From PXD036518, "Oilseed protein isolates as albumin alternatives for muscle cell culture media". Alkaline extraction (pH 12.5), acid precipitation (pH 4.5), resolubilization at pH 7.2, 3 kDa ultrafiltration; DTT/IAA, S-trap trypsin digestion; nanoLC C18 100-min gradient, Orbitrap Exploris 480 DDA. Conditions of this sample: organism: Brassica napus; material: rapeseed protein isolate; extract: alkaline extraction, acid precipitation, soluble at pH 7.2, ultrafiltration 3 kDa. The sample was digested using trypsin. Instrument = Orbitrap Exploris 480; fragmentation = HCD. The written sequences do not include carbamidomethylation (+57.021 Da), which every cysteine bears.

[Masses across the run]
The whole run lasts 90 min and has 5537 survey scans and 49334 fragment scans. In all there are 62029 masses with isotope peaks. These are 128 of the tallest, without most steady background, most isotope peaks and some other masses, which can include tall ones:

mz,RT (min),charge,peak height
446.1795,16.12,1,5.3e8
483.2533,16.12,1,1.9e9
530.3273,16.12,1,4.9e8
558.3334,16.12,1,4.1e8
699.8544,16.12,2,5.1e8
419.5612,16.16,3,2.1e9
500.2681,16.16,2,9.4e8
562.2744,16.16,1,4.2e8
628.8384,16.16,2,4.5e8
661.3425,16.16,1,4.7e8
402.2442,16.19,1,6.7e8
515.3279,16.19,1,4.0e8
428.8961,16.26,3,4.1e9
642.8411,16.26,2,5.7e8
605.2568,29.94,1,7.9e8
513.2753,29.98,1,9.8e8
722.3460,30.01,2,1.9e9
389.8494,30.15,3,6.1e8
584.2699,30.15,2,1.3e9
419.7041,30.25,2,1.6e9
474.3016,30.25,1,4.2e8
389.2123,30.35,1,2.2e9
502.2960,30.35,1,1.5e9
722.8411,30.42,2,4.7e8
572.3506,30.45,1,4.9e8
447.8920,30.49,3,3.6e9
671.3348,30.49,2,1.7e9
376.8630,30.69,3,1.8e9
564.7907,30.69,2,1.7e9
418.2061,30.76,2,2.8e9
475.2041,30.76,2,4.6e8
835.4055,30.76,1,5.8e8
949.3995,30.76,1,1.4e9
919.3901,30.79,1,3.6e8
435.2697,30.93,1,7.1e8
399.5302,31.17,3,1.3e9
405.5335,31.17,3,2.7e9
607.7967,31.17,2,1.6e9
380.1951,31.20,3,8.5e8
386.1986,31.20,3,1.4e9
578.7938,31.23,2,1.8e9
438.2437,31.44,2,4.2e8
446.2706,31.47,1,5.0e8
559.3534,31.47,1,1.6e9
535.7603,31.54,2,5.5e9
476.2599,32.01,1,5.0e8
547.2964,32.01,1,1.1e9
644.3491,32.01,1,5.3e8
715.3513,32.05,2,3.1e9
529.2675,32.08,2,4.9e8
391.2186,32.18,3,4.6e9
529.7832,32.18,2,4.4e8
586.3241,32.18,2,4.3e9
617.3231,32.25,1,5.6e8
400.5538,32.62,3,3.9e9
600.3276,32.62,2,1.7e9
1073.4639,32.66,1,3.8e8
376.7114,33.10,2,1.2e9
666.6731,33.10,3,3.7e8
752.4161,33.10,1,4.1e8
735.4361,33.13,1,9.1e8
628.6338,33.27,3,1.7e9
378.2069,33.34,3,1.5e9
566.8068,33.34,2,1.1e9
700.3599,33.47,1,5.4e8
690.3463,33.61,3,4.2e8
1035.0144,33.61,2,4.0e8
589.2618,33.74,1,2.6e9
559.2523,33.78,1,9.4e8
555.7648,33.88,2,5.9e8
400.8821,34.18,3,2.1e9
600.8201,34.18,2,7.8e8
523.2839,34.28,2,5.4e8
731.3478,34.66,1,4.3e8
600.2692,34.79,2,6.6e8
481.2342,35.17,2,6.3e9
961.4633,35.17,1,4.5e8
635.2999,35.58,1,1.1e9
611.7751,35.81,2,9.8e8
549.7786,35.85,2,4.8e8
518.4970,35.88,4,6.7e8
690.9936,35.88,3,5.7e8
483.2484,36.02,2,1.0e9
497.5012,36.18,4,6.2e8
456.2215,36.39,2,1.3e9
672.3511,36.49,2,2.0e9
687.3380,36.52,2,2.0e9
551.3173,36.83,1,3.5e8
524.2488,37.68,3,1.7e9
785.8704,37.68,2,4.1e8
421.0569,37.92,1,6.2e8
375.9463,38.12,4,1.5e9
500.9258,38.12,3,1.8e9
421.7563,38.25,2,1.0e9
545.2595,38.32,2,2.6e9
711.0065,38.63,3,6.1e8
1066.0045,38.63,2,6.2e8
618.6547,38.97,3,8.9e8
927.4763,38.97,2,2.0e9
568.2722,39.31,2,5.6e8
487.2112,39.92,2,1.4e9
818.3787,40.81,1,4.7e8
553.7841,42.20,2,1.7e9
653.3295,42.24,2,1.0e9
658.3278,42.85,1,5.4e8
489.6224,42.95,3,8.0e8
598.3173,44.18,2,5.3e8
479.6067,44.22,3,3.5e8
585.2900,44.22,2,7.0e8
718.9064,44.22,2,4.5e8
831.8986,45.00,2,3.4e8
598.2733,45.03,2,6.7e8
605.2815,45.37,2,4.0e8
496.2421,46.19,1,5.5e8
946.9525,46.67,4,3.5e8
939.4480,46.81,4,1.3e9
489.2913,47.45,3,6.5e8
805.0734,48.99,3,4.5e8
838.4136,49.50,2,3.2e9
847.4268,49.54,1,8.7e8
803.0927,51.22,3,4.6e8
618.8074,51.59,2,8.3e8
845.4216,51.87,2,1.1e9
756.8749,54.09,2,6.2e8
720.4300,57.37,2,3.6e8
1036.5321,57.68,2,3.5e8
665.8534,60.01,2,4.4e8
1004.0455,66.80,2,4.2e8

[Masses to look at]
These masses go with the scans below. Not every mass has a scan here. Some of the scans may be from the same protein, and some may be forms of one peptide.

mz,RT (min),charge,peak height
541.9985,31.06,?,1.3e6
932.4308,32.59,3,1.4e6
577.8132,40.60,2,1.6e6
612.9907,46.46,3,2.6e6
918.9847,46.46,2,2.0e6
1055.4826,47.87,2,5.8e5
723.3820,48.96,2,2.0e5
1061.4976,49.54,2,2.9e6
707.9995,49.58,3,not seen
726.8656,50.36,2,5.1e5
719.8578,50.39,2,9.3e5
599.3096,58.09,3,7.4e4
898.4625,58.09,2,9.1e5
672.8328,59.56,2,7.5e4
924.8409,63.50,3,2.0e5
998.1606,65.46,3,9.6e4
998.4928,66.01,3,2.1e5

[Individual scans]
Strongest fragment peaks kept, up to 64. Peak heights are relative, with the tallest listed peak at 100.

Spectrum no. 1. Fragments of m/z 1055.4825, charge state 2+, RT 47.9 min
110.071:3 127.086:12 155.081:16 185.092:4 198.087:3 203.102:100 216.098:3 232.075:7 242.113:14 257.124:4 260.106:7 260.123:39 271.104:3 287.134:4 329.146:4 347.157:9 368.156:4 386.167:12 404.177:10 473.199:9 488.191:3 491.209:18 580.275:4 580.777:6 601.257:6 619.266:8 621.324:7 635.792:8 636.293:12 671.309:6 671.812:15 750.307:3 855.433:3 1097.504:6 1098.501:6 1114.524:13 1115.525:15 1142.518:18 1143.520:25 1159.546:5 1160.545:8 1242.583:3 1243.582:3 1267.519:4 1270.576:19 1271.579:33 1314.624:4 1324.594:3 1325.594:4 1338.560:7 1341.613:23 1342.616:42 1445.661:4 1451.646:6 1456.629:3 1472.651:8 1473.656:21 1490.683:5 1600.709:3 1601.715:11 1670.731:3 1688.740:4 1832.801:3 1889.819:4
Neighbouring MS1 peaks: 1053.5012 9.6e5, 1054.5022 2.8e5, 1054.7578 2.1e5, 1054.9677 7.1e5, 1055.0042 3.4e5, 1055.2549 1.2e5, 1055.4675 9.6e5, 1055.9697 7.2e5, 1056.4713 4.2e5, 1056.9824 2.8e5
Fragment ions: 287.134 -> b3; 621.324 -> y5; 1267.519 -> y10; 1338.560 -> y11; 1451.646 -> y12
Interpretation: SAQLCVLAEDCNQPDYVK
Reliability: 0.90

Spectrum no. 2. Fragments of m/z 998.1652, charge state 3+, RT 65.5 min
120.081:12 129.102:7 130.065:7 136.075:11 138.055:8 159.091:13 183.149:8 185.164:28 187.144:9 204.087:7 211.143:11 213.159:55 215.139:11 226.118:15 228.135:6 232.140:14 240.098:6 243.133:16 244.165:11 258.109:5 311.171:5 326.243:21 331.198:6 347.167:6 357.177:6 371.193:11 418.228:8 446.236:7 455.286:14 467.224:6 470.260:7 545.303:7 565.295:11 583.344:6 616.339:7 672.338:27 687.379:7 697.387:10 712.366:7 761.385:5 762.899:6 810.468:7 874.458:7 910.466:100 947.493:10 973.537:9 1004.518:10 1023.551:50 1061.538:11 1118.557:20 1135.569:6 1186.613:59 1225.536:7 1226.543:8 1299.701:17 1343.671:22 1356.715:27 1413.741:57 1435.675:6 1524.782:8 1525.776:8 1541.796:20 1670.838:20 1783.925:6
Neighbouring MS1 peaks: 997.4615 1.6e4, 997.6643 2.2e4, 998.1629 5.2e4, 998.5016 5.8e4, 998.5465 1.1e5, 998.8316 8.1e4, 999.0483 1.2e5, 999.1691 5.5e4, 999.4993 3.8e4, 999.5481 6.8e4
Fragment ions: 136.075 -> imm(Y); 159.091 -> imm(W); 187.144 -> a2; 215.139 -> b2; 232.140 -> y2; 347.167 -> y3; 371.193 -> int. VVDG; 446.236 -> y4; 545.303 -> y5; 616.339 -> y6; 672.338 -> y14 2+; 687.379 -> y7; 947.493 -> y9; 1004.518 -> y10; 1061.538 -> y11; 1118.557 -> y12; 1343.671 -> y14
Interpretation: TIPLPVDGPESIEWDPQGGGPYAAVVDGR
Reliability: 0.90

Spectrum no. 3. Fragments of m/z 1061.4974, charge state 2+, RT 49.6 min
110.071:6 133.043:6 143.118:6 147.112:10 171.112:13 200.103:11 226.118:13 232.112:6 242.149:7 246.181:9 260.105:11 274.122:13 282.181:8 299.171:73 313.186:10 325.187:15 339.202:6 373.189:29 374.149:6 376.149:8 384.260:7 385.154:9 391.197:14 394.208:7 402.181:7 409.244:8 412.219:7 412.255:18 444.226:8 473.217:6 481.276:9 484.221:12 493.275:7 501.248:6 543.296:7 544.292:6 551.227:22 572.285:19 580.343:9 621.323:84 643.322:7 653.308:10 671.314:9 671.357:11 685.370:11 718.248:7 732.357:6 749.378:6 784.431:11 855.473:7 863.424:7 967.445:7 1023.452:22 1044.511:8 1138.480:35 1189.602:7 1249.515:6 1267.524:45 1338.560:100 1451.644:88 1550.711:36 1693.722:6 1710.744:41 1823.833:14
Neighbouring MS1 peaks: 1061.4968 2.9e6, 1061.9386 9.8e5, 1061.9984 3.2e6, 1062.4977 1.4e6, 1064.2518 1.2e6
Fragment ions: 133.043 -> imm(C(cam)); 143.118 -> a2; 147.112 -> y1; 171.112 -> b2; 200.103 -> int. AQ; 226.118 -> int. QP; 232.112 -> int. CV-CO; 242.149 -> int. QL; 246.181 -> y2; 260.105 -> int. CV; 274.122 -> int. LC; 299.171 -> b3; 313.186 -> int. AQL; 373.189 -> int. LCV; 376.149 -> int. PDY; 384.260 -> a4; 402.181 -> int. QLC; 409.244 -> y3; 412.255 -> b4; 444.226 -> int. CVLA; 473.217 -> int. AQLC; 501.248 -> int. QLCV; 544.292 -> a5; 572.285 -> b5; 621.323 -> y5; 671.357 -> b6; 732.357 -> y6-NH3; 749.378 -> y6; 784.431 -> b7; 855.473 -> b8; 863.424 -> y7; 967.445 -> y16-H2O 2+; 1023.452 -> y8; 1138.480 -> y9; 1249.515 -> y10-H2O; 1267.524 -> y10; 1338.560 -> y11; 1451.644 -> y12; 1550.711 -> y13; 1693.722 -> y14-NH3; 1710.744 -> y14; 1823.833 -> y15
Interpretation: VAQLCVLAEDCNQPDYVK
Reliability: 0.99

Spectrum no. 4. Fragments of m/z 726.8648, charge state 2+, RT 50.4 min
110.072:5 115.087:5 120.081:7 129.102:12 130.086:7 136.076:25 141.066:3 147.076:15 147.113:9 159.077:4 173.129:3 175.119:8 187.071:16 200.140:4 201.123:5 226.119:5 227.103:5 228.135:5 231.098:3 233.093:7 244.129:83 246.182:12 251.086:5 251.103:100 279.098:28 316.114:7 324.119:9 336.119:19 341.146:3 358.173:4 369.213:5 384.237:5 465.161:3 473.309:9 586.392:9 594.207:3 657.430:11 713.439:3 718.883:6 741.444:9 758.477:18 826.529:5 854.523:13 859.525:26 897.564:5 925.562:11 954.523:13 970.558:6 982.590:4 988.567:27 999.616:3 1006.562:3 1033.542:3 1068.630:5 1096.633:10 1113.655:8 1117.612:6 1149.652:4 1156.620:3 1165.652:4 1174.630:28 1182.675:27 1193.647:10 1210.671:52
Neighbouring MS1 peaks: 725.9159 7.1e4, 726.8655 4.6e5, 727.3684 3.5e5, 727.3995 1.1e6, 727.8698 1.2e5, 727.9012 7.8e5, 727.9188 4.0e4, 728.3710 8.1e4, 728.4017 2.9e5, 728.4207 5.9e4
Fragment ions: 129.102 -> y1-H2O; 130.086 -> y1-NH3; 136.076 -> imm(Y); 147.113 -> y1; 159.077 -> int. GE-CO; 187.071 -> int. GE; 200.140 -> int. LN-CO; 228.135 -> int. LN; 231.098 -> int. ET; 246.182 -> y2; 251.103 -> a2; 279.098 -> b2; 316.114 -> int. GEE; 336.119 -> b3; 465.161 -> b4; 473.309 -> y4; 586.392 -> y5; 594.207 -> b5; 657.430 -> y6; 741.444 -> y7-NH3; 758.477 -> y7; 859.525 -> y8; 970.558 -> y9-H2O; 988.567 -> y9; 1117.612 -> y10; 1156.620 -> y11-H2O; 1174.630 -> y11
Interpretation: DYGEETTALNIVK
Reliability: 0.99

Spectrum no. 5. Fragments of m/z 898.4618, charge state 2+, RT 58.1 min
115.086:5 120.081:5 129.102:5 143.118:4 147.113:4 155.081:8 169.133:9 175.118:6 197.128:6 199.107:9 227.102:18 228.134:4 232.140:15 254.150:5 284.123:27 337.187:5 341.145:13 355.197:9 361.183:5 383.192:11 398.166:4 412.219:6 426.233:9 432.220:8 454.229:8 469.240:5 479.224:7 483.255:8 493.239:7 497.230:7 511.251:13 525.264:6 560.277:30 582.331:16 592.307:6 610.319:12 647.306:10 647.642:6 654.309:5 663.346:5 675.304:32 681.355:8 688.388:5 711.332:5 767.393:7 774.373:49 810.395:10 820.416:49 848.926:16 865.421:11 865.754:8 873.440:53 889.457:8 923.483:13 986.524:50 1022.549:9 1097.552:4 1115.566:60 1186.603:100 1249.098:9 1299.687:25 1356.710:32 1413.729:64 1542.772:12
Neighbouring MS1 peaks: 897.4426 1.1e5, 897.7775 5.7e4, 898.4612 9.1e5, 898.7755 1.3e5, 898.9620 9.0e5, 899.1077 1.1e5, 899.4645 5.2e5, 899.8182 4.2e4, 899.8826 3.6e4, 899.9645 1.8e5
Fragment ions: 129.102 -> a2; 155.081 -> int. GP; 175.118 -> y1; 199.107 -> int. PE-CO; 227.102 -> int. PE; 228.134 -> int. GGL; 232.140 -> y2; 254.150 -> b3; 284.123 -> int. GPE; 341.145 -> int. GPEG; 355.197 -> a4; 361.183 -> y3; 383.192 -> b4; 432.220 -> y4; 454.229 -> int. PEGGL; 469.240 -> a6; 479.224 -> b6-H2O; 497.230 -> b6; 525.264 -> int. PEGGLA; 560.277 -> y5; 592.307 -> b7-H2O; 610.319 -> b7; 663.346 -> b8-H2O; 675.304 -> y6; 681.355 -> b8; 774.373 -> y7; 810.395 -> b9; 820.416 -> y16 2+; 848.926 -> y17 2+; 873.440 -> y8; 889.457 -> parent-H2O 2+; 923.483 -> b10; 986.524 -> y9; 1022.549 -> b11; 1097.552 -> y10-H2O; 1115.566 -> y10; 1186.603 -> y11; 1299.687 -> y12; 1356.710 -> y13; 1413.729 -> y14; 1542.772 -> y15
Interpretation: VGPEGGLAELVVDQAEGR
Reliability: 0.99

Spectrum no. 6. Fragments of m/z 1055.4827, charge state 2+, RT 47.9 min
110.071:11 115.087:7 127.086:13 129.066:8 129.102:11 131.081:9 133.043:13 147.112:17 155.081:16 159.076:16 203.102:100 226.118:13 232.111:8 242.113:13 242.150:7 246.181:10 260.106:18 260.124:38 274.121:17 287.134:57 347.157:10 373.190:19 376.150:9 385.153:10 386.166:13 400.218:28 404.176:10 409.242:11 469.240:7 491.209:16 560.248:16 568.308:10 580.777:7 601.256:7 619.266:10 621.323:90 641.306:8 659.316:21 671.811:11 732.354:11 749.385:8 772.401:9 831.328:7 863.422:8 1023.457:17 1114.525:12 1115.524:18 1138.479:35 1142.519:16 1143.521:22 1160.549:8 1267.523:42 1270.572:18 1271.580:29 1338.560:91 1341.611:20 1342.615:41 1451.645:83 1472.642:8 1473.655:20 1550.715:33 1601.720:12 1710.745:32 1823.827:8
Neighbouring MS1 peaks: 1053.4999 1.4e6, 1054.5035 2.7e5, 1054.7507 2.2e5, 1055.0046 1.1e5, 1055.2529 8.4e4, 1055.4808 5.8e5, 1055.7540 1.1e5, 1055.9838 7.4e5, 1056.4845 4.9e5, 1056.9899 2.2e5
Same precursor as scan 1 and at about the same time. Recurring here: that scan's b3, y5, y10, y11 and y12.
Fragment ions: 129.102 -> y1-H2O; 131.081 -> a2; 133.043 -> imm(C(cam)); 147.112 -> y1; 159.076 -> b2; 226.118 -> int. QP; 232.111 -> int. CV-CO; 242.150 -> int. QL; 246.181 -> y2; 260.106 -> int. CV; 274.121 -> int. LC; 287.134 -> b3; 373.190 -> int. LCV; 376.150 -> int. PDY; 400.218 -> b4; 409.242 -> y3; 560.248 -> b5; 621.323 -> y5; 641.306 -> b6-H2O; 659.316 -> b6; 732.354 -> y6-NH3; 749.385 -> y6; 772.401 -> b7; 863.422 -> y7; 1023.457 -> y8; 1138.479 -> y9; 1267.523 -> y10; 1338.560 -> y11; 1451.645 -> y12; 1550.715 -> y13; 1710.745 -> y14; 1823.827 -> y15
Interpretation: SAQLCVLAEDCNQPDYVK
Reliability: 0.99

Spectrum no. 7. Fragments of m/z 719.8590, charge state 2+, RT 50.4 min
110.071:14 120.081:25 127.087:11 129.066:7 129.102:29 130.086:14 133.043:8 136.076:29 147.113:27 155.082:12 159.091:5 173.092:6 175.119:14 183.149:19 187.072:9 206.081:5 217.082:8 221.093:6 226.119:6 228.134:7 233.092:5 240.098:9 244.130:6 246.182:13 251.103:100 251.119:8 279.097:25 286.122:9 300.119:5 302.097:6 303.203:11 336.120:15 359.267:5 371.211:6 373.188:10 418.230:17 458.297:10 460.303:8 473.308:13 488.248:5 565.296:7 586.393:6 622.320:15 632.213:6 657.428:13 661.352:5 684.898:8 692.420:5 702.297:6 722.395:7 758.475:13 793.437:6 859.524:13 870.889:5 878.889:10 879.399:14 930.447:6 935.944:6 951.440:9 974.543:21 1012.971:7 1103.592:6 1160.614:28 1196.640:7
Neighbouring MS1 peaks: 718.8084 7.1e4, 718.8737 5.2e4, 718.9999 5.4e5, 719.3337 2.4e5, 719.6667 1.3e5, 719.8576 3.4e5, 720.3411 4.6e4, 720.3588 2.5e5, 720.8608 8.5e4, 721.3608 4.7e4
Fragment ions: 129.102 -> y1-H2O; 130.086 -> y1-NH3; 136.076 -> imm(Y); 147.113 -> y1; 155.082 -> int. TA-H2O; 173.092 -> int. TA; 187.072 -> int. GE; 217.082 -> int. DT; 221.093 -> int. YG; 228.134 -> int. LN; 246.182 -> y2; 251.103 -> a2; 279.097 -> b2; 302.097 -> int. GED; 336.120 -> b3; 359.267 -> y3; 473.308 -> y4; 586.393 -> y5; 657.428 -> y6; 758.475 -> y7; 859.524 -> y8; 974.543 -> y9; 1103.592 -> y10; 1160.614 -> y11
Interpretation: DYGEDTTALNIVK
Reliability: 0.99
Another precursor seems to contribute: MGPLGGDKGNEFDDVGFDGVK [z=3] - 286.122 -> b3; 303.203 -> y3; 418.230 -> y4; 565.296 -> y5; 622.320 -> y6; 951.440 -> y9

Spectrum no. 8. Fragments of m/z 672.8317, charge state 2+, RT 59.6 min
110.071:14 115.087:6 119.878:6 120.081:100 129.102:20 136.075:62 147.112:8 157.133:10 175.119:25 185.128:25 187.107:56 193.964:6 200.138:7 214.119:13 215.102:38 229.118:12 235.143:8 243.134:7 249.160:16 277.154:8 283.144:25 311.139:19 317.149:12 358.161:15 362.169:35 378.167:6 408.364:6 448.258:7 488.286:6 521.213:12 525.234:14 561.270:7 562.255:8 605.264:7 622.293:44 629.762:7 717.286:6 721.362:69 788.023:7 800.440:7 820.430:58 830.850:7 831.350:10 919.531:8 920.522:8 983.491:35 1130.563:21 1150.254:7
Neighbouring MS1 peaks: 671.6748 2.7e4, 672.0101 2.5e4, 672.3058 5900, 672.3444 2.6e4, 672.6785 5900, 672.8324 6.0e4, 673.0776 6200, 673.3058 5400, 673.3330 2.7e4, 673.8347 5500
Fragment ions: 120.081 -> imm(F); 136.075 -> imm(Y); 175.119 -> y1; 187.107 -> a2; 215.102 -> b2; 283.144 -> int. FY-CO; 311.139 -> int. FY; 362.169 -> b3; 525.234 -> b4; 605.264 -> y5-NH3; 622.293 -> y5; 721.362 -> y6; 820.430 -> y7; 983.491 -> y8; 1130.563 -> y9
Interpretation: DVFYVVFNGER
Reliability: 0.99

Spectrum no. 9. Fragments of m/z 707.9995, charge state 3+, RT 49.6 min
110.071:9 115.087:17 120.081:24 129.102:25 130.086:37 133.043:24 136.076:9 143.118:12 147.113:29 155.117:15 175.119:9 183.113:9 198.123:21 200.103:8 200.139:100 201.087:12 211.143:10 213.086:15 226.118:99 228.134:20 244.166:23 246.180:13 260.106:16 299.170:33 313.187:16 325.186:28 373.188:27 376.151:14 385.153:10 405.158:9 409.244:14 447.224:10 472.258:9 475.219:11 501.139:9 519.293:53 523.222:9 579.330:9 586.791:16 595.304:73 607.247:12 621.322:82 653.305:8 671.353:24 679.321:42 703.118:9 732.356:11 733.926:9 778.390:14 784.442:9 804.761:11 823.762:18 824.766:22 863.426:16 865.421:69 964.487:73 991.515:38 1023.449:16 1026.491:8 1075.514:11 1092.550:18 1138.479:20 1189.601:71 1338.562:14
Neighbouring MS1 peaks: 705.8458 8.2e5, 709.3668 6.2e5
The same neutral mass as scan 3, in a different charge state and at about the same time. Recurring here: that scan's y1, y2, y3, y5, y7, y8, y9 and y11.
Fragment ions: 129.102 -> y1-H2O; 130.086 -> y1-NH3; 133.043 -> imm(C(cam)); 136.076 -> imm(Y); 143.118 -> a2; 147.113 -> y1; 246.180 -> y2; 299.170 -> b3; 313.187 -> int. AQL; 373.188 -> int. LCV; 376.151 -> int. PDY; 409.244 -> y3; 475.219 -> int. PDYV; 621.322 -> y5; 671.353 -> b6; 732.356 -> y6-NH3; 784.442 -> b7; 863.426 -> y7; 1023.449 -> y8; 1138.479 -> y9; 1338.562 -> y11
Interpretation: VAQLCVLAEDCNQPDYVK
Reliability: 0.99

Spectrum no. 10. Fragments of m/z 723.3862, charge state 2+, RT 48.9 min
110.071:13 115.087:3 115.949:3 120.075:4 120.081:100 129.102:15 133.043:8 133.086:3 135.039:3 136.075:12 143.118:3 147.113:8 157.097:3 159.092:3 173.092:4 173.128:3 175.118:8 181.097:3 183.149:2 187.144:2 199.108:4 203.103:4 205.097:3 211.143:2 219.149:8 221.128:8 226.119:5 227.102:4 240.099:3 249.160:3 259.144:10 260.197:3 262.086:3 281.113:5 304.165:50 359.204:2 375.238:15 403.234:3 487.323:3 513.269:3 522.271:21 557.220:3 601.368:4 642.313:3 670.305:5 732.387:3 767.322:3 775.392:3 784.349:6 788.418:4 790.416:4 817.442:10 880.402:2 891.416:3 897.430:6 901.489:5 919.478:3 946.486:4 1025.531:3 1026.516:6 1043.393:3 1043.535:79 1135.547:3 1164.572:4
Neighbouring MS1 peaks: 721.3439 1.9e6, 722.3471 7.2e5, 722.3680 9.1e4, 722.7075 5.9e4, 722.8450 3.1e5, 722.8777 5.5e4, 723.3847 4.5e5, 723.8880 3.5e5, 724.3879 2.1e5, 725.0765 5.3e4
Fragment ions: 120.081 -> imm(F); 129.102 -> a2; 147.113 -> y1; 157.097 -> b2; 199.108 -> int. PE-CO; 205.097 -> int. GF; 227.102 -> int. PE; 260.197 -> y2; 304.165 -> b3; 375.238 -> a4; 403.234 -> b4; 487.323 -> y4; 513.269 -> y9-H2O 2+; 522.271 -> y9 2+; 557.220 -> int. PESEN; 601.368 -> y5; 670.305 -> int. PESENL; 817.442 -> y7; 946.486 -> y8; 1025.531 -> y9-H2O; 1026.516 -> y9-NH3; 1043.535 -> y9
Interpretation: VGFVPESENLNIK
Reliability: 0.99

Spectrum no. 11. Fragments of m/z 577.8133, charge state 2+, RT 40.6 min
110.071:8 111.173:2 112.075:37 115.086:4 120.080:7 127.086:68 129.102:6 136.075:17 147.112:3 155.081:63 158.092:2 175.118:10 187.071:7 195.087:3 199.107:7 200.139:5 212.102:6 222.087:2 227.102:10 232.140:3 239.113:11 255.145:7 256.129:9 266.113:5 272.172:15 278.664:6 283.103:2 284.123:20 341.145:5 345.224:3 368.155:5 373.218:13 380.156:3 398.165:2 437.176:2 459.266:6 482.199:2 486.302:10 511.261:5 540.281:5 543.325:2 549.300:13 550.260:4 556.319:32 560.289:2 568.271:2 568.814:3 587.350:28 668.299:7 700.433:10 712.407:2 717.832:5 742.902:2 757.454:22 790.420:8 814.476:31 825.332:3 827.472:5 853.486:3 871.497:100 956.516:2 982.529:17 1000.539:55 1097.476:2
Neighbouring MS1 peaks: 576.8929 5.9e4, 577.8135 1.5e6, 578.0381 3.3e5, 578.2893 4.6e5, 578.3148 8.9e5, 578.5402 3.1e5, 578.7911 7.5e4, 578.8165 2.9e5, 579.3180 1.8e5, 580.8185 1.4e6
Fragment ions: 127.086 -> a2; 155.081 -> b2; 158.092 -> y1-NH3; 175.118 -> y1; 187.071 -> int. EG; 199.107 -> int. TP; 227.102 -> int. PE; 255.145 -> y2-NH3; 256.129 -> a3; 266.113 -> b3-H2O; 272.172 -> y2; 284.123 -> b3; 341.145 -> b4; 373.218 -> y3; 380.156 -> b5-H2O; 398.165 -> b5; 437.176 -> b6-H2O; 486.302 -> y4; 549.300 -> y11 2+; 550.260 -> b7-H2O; 568.271 -> b7; 587.350 -> y5; 700.433 -> y6; 757.454 -> y7; 814.476 -> y8; 853.486 -> y9-H2O; 871.497 -> y9; 982.529 -> y10-H2O; 1000.539 -> y10
Interpretation: GPEGGGLTLTPR
Reliability: 0.99

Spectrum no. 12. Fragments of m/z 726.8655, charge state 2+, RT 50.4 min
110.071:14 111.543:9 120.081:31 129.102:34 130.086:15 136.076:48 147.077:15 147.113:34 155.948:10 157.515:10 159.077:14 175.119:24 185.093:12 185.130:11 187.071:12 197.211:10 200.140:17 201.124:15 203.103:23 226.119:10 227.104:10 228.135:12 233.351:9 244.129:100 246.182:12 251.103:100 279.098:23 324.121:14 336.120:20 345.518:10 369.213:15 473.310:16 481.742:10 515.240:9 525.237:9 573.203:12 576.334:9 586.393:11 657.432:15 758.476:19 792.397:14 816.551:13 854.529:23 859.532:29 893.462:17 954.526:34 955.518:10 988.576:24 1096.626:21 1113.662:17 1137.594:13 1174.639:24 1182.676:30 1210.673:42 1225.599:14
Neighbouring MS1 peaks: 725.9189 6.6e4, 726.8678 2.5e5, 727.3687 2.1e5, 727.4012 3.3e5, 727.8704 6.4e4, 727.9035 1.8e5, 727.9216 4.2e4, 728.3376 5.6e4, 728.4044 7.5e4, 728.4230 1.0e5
Same precursor as scan 4 and at about the same time. The peaks in common include scan 4's y2, y4, y5, y6, y7, y8, y9 and y11.
Fragment ions: 129.102 -> y1-H2O; 130.086 -> y1-NH3; 136.076 -> imm(Y); 147.113 -> y1; 246.182 -> y2; 251.103 -> a2; 279.098 -> b2; 336.120 -> b3; 473.310 -> y4; 586.393 -> y5; 657.432 -> y6; 758.476 -> y7; 859.532 -> y8; 988.576 -> y9; 1174.639 -> y11
Interpretation: DYGEETTALNIVK
Reliability: 0.99

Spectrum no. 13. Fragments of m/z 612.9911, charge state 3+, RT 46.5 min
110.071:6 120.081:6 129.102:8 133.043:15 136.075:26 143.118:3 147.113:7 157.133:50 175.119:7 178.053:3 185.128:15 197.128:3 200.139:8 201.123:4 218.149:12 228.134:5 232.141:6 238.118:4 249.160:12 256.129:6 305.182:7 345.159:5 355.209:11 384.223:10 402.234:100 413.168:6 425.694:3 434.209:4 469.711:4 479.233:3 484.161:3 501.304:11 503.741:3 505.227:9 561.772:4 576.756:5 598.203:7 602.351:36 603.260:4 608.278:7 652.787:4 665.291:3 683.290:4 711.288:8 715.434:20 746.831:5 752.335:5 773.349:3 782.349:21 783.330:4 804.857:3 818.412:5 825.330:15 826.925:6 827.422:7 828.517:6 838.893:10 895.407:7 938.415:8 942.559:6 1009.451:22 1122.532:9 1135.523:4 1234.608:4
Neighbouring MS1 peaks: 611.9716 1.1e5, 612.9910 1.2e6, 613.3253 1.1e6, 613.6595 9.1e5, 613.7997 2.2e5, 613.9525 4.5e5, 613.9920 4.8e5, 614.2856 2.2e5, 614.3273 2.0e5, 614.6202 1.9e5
Fragment ions: 110.071 -> imm(H); 129.102 -> y1-H2O; 133.043 -> imm(C(cam)); 147.113 -> y1; 157.133 -> a2; 185.128 -> b2; 197.128 -> int. VP; 200.139 -> y2-H2O; 201.123 -> y2-NH3; 218.149 -> y2; 228.134 -> int. NI; 238.118 -> int. PSA-H2O; 256.129 -> int. PSA; 305.182 -> y3; 345.159 -> b3; 384.223 -> y4-H2O; 402.234 -> y4; 479.233 -> int. HNIN; 484.161 -> int. CADH; 501.304 -> y5; 505.227 -> b9 2+; 561.772 -> b10 2+; 602.351 -> y6; 715.434 -> y7; 818.412 -> y15-NH3 2+; 826.925 -> y15 2+; 827.422 -> y15 2+ 13C; 828.517 -> y8; 895.407 -> b8; 942.559 -> y9; 1009.451 -> b9; 1122.532 -> b10
Interpretation: ALCADHNINLLTVPSAK
Reliability: 0.99

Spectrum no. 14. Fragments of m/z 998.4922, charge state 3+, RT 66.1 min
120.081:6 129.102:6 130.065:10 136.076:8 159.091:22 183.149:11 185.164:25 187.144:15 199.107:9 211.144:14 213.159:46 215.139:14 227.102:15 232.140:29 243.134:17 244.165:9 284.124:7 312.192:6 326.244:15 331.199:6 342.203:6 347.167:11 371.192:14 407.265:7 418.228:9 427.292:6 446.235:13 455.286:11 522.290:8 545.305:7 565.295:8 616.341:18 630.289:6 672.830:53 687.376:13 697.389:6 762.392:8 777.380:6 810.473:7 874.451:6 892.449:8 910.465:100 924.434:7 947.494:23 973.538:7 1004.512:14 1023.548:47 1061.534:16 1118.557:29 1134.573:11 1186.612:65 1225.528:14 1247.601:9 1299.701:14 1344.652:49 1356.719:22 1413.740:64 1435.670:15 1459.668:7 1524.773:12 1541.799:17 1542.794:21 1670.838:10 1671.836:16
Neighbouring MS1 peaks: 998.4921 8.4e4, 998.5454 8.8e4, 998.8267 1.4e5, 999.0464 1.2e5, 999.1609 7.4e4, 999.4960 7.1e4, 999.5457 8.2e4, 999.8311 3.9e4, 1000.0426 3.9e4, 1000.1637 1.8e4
Fragment ions: 136.076 -> imm(Y); 159.091 -> imm(W); 187.144 -> a2; 215.139 -> b2; 232.140 -> y2; 284.124 -> int. GPE; 312.192 -> b3; 347.167 -> y3; 371.192 -> int. VVDG; 407.265 -> b4-H2O; 446.235 -> y4; 522.290 -> int. PLPVD; 545.305 -> y5; 616.341 -> y6; 672.830 -> y14 2+; 687.376 -> y7; 947.494 -> y9; 1004.512 -> y10; 1061.534 -> y11; 1118.557 -> y12; 1247.601 -> y13; 1344.652 -> y14; 1459.668 -> y15
Interpretation: TIPLPVDGPESIEWDPEGGGPYAAVVDGR
Reliability: 0.99

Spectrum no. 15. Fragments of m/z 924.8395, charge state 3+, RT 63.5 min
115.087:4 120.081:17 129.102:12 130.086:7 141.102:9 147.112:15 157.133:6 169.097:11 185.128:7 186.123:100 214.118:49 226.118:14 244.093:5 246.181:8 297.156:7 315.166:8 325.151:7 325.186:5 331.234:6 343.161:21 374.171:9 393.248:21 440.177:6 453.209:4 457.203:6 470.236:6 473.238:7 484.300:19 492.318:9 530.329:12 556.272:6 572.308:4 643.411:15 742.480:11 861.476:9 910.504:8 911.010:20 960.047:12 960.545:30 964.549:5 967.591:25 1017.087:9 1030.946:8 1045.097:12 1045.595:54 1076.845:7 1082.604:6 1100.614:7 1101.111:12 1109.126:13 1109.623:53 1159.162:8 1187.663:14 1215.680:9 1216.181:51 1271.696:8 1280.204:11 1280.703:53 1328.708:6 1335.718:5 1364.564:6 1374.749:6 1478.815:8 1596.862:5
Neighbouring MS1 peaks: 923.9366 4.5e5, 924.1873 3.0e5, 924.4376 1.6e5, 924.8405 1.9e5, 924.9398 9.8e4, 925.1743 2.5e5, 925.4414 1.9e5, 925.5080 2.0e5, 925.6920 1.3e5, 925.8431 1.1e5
Fragment ions: 120.081 -> imm(F); 129.102 -> y1-H2O; 130.086 -> y1-NH3; 147.112 -> y1; 186.123 -> a2; 214.118 -> b2; 244.093 -> int. EGG; 246.181 -> y2; 315.166 -> a3; 325.151 -> b3-H2O; 343.161 -> b3; 374.171 -> int. PFE; 393.248 -> y3; 440.177 -> b5-NH3; 457.203 -> b5; 473.238 -> int. PFEV; 492.318 -> y4; 556.272 -> b6; 572.308 -> int. PFEVV; 910.504 -> y16 2+; 960.047 -> y17 2+; 964.549 -> y8; 1045.097 -> y19 2+; 1100.614 -> y20-NH3 2+; 1101.111 -> y20-NH3 2+ 13C; 1109.126 -> y20 2+; 1215.680 -> y23 2+; 1271.696 -> y24-NH3 2+; 1280.204 -> y24 2+; 1374.749 -> b14-H2O
Interpretation: NVEGGVQGLVVSRPPFATPFEVVFVK
Reliability: 0.90

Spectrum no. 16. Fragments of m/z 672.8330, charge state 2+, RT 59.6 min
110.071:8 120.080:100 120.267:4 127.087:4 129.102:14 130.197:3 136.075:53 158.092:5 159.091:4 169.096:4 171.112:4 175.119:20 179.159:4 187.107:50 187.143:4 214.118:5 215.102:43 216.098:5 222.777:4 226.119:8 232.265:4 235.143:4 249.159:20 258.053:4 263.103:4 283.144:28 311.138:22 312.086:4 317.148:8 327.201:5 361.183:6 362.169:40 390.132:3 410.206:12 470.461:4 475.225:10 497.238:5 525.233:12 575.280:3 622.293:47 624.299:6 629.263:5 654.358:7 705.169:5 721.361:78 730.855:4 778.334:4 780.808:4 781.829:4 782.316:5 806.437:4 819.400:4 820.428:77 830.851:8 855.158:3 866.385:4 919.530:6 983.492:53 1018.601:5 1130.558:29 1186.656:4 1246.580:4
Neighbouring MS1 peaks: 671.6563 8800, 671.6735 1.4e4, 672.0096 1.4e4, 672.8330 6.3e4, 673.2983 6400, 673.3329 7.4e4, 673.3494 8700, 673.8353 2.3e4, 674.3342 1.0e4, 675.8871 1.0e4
Same precursor as scan 8 and at about the same time. Shared peaks include that scan's b3, b4, y1, y5, y6, y7, y8 and y9.
Fragment ions: 120.080 -> imm(F); 136.075 -> imm(Y); 158.092 -> y1-NH3; 175.119 -> y1; 187.107 -> a2; 215.102 -> b2; 283.144 -> int. FY-CO; 311.138 -> int. FY; 361.183 -> y3; 362.169 -> b3; 410.206 -> int. VFY; 475.225 -> y4; 497.238 -> a4; 525.233 -> b4; 622.293 -> y5; 624.299 -> b5; 721.361 -> y6; 820.428 -> y7; 983.492 -> y8; 1130.558 -> y9
Interpretation: DVFYVVFNGER
Reliability: 0.99

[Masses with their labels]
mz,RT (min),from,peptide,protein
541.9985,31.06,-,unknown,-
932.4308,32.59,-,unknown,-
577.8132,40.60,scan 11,GPEGGGLTLTPR,Uncharacterized protein (A0ABQ8CUV5)
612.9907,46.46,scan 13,ALCADHNINLLTVPSAK,40S ribosomal protein S12 (A0ABQ7ZBJ2)
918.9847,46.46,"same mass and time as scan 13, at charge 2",ALCADHNINLLTVPSAK,40S ribosomal protein S12 (A0ABQ7ZBJ2)
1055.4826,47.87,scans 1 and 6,SAQLCVLAEDCNQPDYVK,a variant or close relative of 40S ribosomal protein S12 (A0ABQ7ZBJ2)
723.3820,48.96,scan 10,VGFVPESENLNIK,Uncharacterized protein (A0ABQ8CUV5)
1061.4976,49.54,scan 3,VAQLCVLAEDCNQPDYVK,40S ribosomal protein S12 (A0ABQ7ZBJ2)
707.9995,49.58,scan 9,VAQLCVLAEDCNQPDYVK,40S ribosomal protein S12 (A0ABQ7ZBJ2)
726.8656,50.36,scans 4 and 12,DYGEETTALNIVK,a variant or close relative of 40S ribosomal protein S12 (A0ABQ7ZBJ2)
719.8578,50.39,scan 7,DYGEDTTALNIVK,40S ribosomal protein S12 (A0ABQ7ZBJ2)
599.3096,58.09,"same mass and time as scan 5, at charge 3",VGPEGGLAELVVDQAEGR,hypothetical protein (A0A816YVB2)
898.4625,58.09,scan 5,VGPEGGLAELVVDQAEGR,hypothetical protein (A0A816YVB2)
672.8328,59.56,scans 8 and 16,DVFYVVFNGER,hypothetical protein (A0A816YVB2)
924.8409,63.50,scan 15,NVEGGVQGLVVSRPPFATPFEVVFVK,Uncharacterized protein (A0ABQ8CUV5)
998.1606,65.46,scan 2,TIPLPVDGPESIEWDPQGGGPYAAVVDGR,hypothetical protein (A0A816YVB2)
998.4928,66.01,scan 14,TIPLPVDGPESIEWDPEGGGPYAAVVDGR,hypothetical protein (A0A816YVB2) (or a close relative)

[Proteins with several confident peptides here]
- Scans 1, 3, 4, 6, 7, 9, 12 and 13: 5 peptides of 40S ribosomal protein S12 (HID58_065004, A0ABQ7ZBJ2) or of its close relatives.
- Scans 2, 5, 8, 14 and 16: 4 peptides of hypothetical protein (DARMORV10_A07P23210.1, A0A816YVB2). These scans cover residues 46-74, 134-151 and 181-191 of its 370 residues. 1 of the peptides could also come from a close relative.
- Scans 10, 11 and 15: 3 peptides of Uncharacterized protein (HID58_027706, A0ABQ8CUV5). These scans cover residues 29-40, 71-83 and 158-183 of its 1219 residues.